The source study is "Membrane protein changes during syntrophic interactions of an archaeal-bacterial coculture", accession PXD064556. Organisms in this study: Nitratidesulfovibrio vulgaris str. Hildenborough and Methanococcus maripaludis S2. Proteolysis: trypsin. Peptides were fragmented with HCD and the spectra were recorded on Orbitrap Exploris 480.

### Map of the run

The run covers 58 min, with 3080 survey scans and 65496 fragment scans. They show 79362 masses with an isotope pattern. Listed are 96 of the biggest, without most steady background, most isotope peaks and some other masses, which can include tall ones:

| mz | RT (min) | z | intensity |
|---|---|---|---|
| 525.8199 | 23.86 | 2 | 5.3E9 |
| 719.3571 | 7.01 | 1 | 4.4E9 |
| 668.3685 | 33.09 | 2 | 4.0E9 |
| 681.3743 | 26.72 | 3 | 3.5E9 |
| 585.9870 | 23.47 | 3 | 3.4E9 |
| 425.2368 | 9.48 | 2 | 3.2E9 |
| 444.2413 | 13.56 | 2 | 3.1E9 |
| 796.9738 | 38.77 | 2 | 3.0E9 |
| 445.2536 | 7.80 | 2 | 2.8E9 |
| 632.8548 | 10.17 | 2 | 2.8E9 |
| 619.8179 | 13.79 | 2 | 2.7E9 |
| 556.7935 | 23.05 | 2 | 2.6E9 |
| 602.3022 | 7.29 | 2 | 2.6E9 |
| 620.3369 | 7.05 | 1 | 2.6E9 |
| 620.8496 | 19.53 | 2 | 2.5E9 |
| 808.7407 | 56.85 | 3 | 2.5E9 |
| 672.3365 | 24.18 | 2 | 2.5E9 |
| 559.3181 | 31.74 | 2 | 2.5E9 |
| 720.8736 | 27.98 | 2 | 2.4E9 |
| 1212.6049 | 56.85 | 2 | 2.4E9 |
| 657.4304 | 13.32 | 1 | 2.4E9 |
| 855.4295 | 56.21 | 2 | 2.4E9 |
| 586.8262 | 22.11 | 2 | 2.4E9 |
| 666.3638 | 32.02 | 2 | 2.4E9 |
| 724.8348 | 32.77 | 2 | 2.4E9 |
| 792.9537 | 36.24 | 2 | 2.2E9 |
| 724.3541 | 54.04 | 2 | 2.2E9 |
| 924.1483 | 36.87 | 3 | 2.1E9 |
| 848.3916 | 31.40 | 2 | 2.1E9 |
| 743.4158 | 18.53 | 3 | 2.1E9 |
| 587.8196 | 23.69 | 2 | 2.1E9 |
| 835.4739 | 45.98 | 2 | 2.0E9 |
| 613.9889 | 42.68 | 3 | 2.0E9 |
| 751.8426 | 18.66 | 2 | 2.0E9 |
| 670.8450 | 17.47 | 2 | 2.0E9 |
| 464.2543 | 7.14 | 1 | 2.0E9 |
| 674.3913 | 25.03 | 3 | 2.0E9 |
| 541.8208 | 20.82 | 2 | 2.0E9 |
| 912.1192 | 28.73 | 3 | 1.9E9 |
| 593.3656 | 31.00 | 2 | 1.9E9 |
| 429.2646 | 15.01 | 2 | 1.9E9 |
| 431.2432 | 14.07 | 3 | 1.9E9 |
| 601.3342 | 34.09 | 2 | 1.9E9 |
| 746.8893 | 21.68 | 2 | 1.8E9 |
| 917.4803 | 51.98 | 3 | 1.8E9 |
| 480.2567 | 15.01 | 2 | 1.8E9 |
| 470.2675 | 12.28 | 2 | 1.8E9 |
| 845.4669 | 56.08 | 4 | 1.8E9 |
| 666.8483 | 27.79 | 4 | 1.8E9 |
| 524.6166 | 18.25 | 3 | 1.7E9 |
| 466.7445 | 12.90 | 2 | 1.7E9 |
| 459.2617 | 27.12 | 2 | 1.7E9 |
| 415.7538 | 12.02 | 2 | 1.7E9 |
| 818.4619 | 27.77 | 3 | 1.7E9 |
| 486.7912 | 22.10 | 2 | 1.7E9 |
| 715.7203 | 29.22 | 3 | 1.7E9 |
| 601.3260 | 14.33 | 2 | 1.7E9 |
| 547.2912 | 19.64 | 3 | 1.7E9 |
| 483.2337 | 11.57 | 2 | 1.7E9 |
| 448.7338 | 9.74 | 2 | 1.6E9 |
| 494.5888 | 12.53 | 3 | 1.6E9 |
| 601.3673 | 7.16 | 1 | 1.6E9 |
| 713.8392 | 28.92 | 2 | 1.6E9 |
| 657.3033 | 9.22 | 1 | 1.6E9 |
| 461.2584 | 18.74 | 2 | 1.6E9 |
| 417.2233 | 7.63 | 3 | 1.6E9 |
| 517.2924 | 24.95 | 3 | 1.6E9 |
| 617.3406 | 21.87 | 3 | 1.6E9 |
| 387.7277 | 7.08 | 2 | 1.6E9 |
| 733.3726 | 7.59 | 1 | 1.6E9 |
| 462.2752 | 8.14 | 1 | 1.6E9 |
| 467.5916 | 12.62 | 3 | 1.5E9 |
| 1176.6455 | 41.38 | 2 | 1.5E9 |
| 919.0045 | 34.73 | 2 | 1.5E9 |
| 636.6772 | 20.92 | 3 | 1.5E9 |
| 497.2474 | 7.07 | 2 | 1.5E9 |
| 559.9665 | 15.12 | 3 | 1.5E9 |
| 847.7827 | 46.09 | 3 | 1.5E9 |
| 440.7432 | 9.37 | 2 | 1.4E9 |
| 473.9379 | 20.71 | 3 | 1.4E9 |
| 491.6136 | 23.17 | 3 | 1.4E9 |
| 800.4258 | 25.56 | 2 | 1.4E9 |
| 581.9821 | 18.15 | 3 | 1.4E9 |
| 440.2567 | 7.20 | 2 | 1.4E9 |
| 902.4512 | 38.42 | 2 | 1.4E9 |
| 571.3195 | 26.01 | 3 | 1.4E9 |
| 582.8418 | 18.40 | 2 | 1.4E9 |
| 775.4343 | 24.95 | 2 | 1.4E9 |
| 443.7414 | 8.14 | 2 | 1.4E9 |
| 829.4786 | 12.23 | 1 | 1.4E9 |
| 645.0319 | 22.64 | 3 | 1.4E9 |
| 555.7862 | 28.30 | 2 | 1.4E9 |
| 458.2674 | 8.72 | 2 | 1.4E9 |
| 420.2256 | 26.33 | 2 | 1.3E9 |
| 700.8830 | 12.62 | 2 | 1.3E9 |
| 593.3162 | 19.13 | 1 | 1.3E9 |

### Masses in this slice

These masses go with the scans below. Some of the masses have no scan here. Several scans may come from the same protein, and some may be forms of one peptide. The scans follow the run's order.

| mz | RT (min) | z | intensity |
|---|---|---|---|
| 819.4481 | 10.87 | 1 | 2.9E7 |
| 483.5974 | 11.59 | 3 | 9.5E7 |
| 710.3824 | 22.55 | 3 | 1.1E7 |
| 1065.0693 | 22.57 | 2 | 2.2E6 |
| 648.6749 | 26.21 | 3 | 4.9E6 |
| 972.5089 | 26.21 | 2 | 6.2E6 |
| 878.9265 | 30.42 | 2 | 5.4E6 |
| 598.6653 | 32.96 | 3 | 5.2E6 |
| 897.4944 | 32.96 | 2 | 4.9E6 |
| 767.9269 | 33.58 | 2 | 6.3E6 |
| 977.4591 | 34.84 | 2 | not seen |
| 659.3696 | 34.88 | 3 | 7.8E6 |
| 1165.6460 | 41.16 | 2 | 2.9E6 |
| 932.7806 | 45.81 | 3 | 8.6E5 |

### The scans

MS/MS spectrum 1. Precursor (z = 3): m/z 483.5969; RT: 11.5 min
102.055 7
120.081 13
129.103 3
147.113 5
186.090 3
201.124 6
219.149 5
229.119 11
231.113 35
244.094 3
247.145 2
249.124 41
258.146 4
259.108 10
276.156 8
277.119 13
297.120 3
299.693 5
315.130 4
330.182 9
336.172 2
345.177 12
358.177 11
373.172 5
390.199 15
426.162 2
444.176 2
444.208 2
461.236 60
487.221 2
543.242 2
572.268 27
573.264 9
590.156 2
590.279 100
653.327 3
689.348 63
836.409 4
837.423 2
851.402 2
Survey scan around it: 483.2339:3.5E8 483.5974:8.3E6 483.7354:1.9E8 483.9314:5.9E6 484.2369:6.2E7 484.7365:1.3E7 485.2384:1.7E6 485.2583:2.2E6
Best match: no confident match
Several fragments fit a peptide of similar m/z: EFVEANEK (2+, m/z 483.23): y1 147.11, y2 276.16, b2 277.12, y3 390.20, y4 461.24, y5 590.28, y6 689.35, y7 836.41

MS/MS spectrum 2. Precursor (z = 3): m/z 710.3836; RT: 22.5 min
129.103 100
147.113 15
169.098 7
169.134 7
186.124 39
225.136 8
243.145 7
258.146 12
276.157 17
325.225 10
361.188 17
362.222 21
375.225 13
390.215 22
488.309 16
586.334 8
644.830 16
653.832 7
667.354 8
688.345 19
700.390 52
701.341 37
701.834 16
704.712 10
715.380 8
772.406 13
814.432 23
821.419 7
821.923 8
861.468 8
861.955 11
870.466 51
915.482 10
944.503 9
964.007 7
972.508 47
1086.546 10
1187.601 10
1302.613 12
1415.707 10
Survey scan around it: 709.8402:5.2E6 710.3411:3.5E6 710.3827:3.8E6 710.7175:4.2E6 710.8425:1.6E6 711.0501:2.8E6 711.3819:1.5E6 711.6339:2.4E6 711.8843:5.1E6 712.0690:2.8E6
Best match: GKGFPVKLDTNGTNPDLVEK (99%)
Labelled peaks:
147.11,y1
276.16,y2
375.23,y3
488.31,y4
700.39,y6
814.43,y7
915.48,y8
972.51,y9
1086.55,y10
1187.60,y11
1302.61,y12
1415.71,y13
772.41,y14(2+)
870.47,y16(2+)
186.12,b2
243.15,b3
390.22,b4
586.33,b6
715.38,b14(2+)
821.42,b16(2+)
129.10,y1-H2O
258.15,y2-H2O
861.47,y16-H2O(2+)
861.96,y16-NH3(2+)
964.01,y18-NH3(2+)
169.10,b2-NH3
225.14,b3-H2O
362.22,a4
704.71,parent-NH3(3+)
325.23,internal PVK
821.92,b16(2+) isotope

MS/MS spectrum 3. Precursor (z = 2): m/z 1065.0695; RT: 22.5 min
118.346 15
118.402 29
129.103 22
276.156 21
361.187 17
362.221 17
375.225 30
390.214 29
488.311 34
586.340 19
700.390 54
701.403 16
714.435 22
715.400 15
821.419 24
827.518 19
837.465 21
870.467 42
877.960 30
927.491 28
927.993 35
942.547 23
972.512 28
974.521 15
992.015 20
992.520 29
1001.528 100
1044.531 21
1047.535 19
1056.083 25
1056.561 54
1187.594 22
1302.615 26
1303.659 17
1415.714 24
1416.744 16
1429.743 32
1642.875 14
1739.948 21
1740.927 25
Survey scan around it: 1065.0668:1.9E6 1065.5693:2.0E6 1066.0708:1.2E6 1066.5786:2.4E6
The same neutral mass as scan 2, at another charge and at about the same time. Shared peaks include that scan's y3, y4, y6, y9, y11, y12, y13 and y16(2+).
Best match: GKGFPVKLDTNGTNPDLVEK (99%)
Labelled peaks:
276.16,y2
375.23,y3
488.31,y4
700.39,y6
972.51,y9
1187.59,y11
1302.62,y12
1415.71,y13
1642.88,y15
1739.95,y16
870.47,y16(2+)
390.21,b4
586.34,b6
714.44,b7
827.52,b8
942.55,b9
1429.74,b14
821.42,b16(2+)
877.96,b17(2+)
927.49,b18(2+)
992.02,b19(2+)
129.10,y1-H2O
362.22,a4
1056.08,parent-H2O(2+)
1056.56,parent-NH3(2+)
927.99,b18(2+) isotope
992.52,b19(2+) isotope

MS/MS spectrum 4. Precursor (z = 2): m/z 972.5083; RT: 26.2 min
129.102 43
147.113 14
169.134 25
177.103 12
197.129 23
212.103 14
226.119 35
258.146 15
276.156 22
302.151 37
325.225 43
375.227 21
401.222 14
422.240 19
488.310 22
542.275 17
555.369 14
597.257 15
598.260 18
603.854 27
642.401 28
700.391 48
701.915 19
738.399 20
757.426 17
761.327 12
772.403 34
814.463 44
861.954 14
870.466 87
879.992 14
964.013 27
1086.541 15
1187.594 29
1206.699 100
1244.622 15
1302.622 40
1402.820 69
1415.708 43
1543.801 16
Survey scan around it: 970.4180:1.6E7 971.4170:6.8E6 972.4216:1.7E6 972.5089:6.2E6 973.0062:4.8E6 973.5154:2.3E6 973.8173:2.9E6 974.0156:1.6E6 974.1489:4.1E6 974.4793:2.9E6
Compared with scan 3, the neutral mass is about 185.12 Da lighter. Shared peaks include that scan's y2, y3, y4, y6, y11, y12, y13 and y16(2+). Shifted by that mass: scan 3's b6 to 401.22 (b4 here), b8 to 642.40 (b6 here), b9 to 757.43 (b7 here), b14 to 1244.62 (b12 here).
Best match: GFPVKLDTNGTNPDLVEK (99%)
Labelled peaks:
147.11,y1
276.16,y2
375.23,y3
488.31,y4
700.39,y6
1086.54,y10
1187.59,y11
1302.62,y12
1415.71,y13
1543.80,y14
772.40,y14(2+)
870.47,y16(2+)
302.15,b3
401.22,b4
642.40,b6
757.43,b7
1244.62,b12
129.10,y1-H2O
258.15,y2-H2O
861.95,y16-NH3(2+)
177.10,a2
169.13,internal PV-CO
197.13,internal PV
212.10,internal NP
325.23,internal PVK
Looks chimeric with: GKMPQPVPANANLAPLVAR (2+, m/z 972.55): b5 542.28, b7 738.40, y12 1206.70, y14 1402.82

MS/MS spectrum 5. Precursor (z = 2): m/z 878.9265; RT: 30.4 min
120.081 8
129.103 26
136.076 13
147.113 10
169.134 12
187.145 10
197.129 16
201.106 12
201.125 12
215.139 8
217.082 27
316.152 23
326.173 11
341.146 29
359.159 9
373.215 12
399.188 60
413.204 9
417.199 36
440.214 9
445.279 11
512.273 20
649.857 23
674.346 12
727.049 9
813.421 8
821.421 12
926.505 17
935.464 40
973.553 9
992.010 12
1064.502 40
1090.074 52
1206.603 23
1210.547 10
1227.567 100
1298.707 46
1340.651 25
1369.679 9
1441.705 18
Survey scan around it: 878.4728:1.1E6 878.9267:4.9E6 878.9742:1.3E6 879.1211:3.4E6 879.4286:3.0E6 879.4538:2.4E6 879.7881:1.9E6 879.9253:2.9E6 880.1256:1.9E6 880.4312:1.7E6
Best match: TDVTIYENFNDNLAK (99%)
Labelled peaks:
147.11,y1
445.28,y4
674.35,y6
821.42,y7
935.46,y8
1064.50,y9
1227.57,y10
1340.65,y11
1441.71,y12
217.08,b2
316.15,b3
417.20,b4
129.10,y1-H2O
201.13,y2-NH3
1210.55,y10-NH3
399.19,b4-H2O
512.27,b5-H2O
187.15,internal TI-CO
197.13,internal TI-H2O
215.14,internal TI
120.08,imm(F)
136.08,imm(Y)

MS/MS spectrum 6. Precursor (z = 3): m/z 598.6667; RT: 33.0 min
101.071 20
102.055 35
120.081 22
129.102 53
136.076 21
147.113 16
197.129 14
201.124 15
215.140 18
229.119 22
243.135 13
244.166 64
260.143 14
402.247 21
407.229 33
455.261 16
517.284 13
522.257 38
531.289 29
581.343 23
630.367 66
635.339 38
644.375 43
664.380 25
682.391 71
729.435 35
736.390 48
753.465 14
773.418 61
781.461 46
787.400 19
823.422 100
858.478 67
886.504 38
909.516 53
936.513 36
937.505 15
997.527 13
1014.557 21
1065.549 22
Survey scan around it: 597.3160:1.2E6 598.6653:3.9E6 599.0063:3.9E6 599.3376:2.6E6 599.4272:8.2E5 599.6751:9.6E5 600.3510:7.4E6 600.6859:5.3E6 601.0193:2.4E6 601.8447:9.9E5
Best match: MKISGIVELSTIDYPK (99%)
Labelled peaks:
147.11,y1
244.17,y2
407.23,y3
522.26,y4
635.34,y5
736.39,y6
823.42,y7
936.51,y8
1065.55,y9
260.14,b2
517.28,b5
630.37,b6
729.44,b7
858.48,b8
129.10,y1-H2O
197.13,internal TI-H2O
201.12,internal IS
215.14,internal TI
229.12,internal VE
243.14,internal EL
102.06,imm(E)
136.08,imm(Y)
Looks chimeric with: VRIPDTVQIEIELRN (3+, m/z 599.01): y3 402.25, y4 531.29, b5 581.34, y5 644.38, b6 682.39, y6 773.42, b7 781.46, y7 886.50, b8 909.52, y8 1014.56

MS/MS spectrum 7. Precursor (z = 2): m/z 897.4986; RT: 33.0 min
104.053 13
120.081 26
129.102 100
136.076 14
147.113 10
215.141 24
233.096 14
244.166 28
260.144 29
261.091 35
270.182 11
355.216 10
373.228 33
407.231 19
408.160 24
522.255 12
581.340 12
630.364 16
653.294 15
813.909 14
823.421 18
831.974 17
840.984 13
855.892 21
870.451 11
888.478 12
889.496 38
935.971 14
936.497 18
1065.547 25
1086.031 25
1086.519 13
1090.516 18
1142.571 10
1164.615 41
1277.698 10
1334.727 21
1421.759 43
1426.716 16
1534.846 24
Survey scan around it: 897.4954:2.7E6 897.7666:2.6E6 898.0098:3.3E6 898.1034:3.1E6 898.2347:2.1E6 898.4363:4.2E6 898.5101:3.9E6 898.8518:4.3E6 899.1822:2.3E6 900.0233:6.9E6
The same neutral mass as scan 6, at another charge and at about the same time. Recurring here: scan 6's b6, y1, y2, y3, y4, y7, y8 and y9.
Best match: MKISGIVELSTIDYPK (99%)
Labelled peaks:
147.11,y1
244.17,y2
407.23,y3
522.26,y4
823.42,y7
936.50,y8
1065.55,y9
1164.62,y10
1277.70,y11
1334.73,y12
1421.76,y13
1534.85,y14
831.97,y15(2+)
260.14,b2
373.23,b3
630.36,b6
129.10,y1-H2O
355.22,b3-H2O
888.48,parent-H2O(2+)
215.14,internal TI
270.18,internal GIV
104.05,imm(M)
136.08,imm(Y)

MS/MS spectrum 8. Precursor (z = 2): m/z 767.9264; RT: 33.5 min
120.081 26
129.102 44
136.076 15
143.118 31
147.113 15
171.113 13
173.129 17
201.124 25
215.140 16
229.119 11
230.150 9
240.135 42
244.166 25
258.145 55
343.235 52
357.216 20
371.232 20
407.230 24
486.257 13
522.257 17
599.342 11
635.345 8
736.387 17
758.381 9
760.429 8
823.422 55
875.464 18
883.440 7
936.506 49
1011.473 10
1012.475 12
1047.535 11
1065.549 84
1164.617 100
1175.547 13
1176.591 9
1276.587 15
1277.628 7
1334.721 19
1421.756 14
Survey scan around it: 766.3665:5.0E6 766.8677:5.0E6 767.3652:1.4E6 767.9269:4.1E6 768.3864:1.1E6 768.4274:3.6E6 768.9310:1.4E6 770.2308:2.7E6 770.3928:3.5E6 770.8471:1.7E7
Compared with scan 6, this peptide measures about 259.14 Da lighter. The peaks in common include scan 6's y2, y3, y4, y5, y6, y7, y8 and y9. Shifted by that mass: that scan's b5 to 258.15 (b3 here), b6 to 371.23 (b4 here), b8 to 599.34 (b6 here).
Best match: ISGIVELSTIDYPK (99%)
Labelled peaks:
147.11,y1
244.17,y2
407.23,y3
522.26,y4
635.35,y5
736.39,y6
823.42,y7
936.51,y8
1065.55,y9
1164.62,y10
1334.72,y12
1421.76,y13
201.12,b2
258.15,b3
371.23,b4
599.34,b6
129.10,y1-H2O
1047.54,y9-H2O
240.14,b3-H2O
173.13,a2
230.15,a3
343.24,a4
143.12,internal GI-CO
171.11,internal GI
215.14,internal TI
229.12,internal VE
357.22,internal SGIV
136.08,imm(Y)

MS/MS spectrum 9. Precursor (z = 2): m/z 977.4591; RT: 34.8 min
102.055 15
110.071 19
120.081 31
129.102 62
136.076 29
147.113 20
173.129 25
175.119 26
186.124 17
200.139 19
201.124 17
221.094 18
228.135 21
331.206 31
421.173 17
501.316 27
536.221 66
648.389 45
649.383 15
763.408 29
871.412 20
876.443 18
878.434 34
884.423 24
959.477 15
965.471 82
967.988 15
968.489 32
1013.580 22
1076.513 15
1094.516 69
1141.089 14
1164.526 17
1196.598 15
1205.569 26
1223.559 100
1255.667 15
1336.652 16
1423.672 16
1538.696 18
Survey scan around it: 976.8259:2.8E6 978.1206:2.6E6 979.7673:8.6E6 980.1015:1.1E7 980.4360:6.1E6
Best match: not identified

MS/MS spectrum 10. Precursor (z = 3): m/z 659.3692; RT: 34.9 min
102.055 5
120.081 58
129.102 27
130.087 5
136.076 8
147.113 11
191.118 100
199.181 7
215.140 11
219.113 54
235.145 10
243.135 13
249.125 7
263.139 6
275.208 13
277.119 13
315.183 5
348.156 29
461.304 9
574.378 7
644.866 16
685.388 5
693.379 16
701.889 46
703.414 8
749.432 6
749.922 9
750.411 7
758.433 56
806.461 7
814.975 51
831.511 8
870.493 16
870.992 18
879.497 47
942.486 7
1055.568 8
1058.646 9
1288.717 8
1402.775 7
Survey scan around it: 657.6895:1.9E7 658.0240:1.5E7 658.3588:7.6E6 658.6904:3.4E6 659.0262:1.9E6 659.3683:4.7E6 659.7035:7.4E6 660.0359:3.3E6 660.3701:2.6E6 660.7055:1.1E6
Best match: AFELLNTENLKEIWKK (99%)
Labelled peaks:
147.11,y1
275.21,y2
574.38,y4
703.41,y5
831.51,y6
1058.65,y8
1288.72,y10
644.87,y10(2+)
1402.78,y11
701.89,y11(2+)
758.43,y12(2+)
814.98,y13(2+)
879.50,y14(2+)
219.11,b2
348.16,b3
129.10,y1-H2O
130.09,y1-NH3
693.38,y11-NH3(2+)
749.43,y12-H2O(2+)
749.92,y12-NH3(2+)
806.46,y13-NH3(2+)
870.49,y14-H2O(2+)
870.99,y14-NH3(2+)
191.12,a2
215.14,internal EL-CO
243.14,internal EL
249.13,internal FE-CO
277.12,internal FE
315.18,internal WK
102.06,imm(E)
120.08,imm(F)

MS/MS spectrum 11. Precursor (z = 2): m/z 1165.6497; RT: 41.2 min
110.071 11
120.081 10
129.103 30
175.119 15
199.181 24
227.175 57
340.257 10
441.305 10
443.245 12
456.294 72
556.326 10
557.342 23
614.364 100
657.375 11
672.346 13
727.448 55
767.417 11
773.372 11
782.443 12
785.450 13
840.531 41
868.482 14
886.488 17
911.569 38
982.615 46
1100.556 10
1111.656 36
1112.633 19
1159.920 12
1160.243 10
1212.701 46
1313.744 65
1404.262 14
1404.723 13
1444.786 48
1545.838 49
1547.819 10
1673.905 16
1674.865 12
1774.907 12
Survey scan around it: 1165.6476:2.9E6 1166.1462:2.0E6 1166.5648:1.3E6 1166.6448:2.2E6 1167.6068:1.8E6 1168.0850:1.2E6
Best match: ILITDTQTMTTEAALLGTPALR (75%); alternatively ILITDTQTMTTEAAILGTPALR (10%)
The I/L forms fit the peaks equally well.
Labelled peaks for the leading candidate:
175.12,y1
456.29,y4
557.34,y5
614.36,y6
727.45,y7
840.53,y8
911.57,y9
982.62,y10
1111.66,y11
1212.70,y12
1313.74,y13
1444.79,y14
1545.84,y15
1673.91,y16
227.18,b2
340.26,b3
441.31,b4
556.33,b5
657.38,b6
785.45,b7
886.49,b8
868.48,b8-H2O
1100.56,b10-H2O
199.18,a2

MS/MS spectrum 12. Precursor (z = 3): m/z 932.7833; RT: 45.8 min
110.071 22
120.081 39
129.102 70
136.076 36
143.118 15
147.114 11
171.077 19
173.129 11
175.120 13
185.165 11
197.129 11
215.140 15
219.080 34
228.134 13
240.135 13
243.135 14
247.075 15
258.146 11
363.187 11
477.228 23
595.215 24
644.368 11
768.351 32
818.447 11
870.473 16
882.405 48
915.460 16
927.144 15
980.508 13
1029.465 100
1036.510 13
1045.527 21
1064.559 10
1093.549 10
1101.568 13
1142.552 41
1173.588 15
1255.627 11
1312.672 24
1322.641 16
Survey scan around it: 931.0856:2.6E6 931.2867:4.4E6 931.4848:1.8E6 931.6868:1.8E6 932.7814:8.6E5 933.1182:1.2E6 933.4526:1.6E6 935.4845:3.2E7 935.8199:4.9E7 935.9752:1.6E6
Best match: DMSNFIELEKNYGLIFNYQNSEK (99%)
Labelled peaks:
147.11,y1
363.19,y3
477.23,y4
768.35,y6
882.41,y7
1029.47,y8
1142.55,y9
1255.63,y10
1312.67,y11
980.51,y16(2+)
1101.57,y18(2+)
247.08,b2
595.22,b5
129.10,y1-H2O
258.15,y2-H2O
1036.51,y17-NH3(2+)
219.08,a2
215.14,internal IE-CO
243.14,internal IE
120.08,imm(F)
136.08,imm(Y)

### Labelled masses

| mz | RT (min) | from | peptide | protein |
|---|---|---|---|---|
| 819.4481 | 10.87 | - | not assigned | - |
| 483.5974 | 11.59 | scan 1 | not assigned | - |
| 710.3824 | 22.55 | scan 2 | GKGFPVKLDTNGTNPDLVEK | Pyruvate formate lyase activating enzyme (A0A8T4H3Y0) |
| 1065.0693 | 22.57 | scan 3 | GKGFPVKLDTNGTNPDLVEK | Pyruvate formate lyase activating enzyme (A0A8T4H3Y0) |
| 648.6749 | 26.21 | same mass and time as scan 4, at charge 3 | GFPVKLDTNGTNPDLVEK | Pyruvate formate lyase activating enzyme (A0A8T4H3Y0) |
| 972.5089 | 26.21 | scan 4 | GFPVKLDTNGTNPDLVEK | Pyruvate formate lyase activating enzyme (A0A8T4H3Y0) |
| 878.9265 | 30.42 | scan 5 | TDVTIYENFNDNLAK | Conserved hypothetical archaeal protein (Q6M0B3) |
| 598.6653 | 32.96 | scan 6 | MKISGIVELSTIDYPK | Pyruvate formate lyase activating enzyme (A0A8T4H3Y0) |
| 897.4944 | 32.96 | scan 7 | MKISGIVELSTIDYPK | Pyruvate formate lyase activating enzyme (A0A8T4H3Y0) |
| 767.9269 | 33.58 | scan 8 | ISGIVELSTIDYPK | Pyruvate formate lyase activating enzyme (A0A8T4H3Y0) |
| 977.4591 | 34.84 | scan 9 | not assigned | - |
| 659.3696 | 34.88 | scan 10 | AFELLNTENLKEIWKK | Conserved hypothetical archaeal protein (Q6M0B3) |
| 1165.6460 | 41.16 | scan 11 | ILITDTQTMTTEAALLGTPALR (I or L uncertain) | Conserved hypothetical archaeal protein (Q6M0B3) |
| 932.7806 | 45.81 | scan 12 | DMSNFIELEKNYGLIFNYQNSEK | Conserved hypothetical archaeal protein (Q6M0B3) |

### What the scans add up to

- Scans 2, 3, 4, 6, 7 and 8: 4 peptides of Pyruvate formate lyase activating enzyme (HNP85_000234, A0A8T4H3Y0). These scans cover residues 1-16 and 87-106 of its 236 residues.
- Scans 5, 10, 11 and 12: 4 peptides of Conserved hypothetical archaeal protein (MMP0358, Q6M0B3). These scans cover residues 252-273, 282-304, 309-324 and 356-370 of its 373 residues.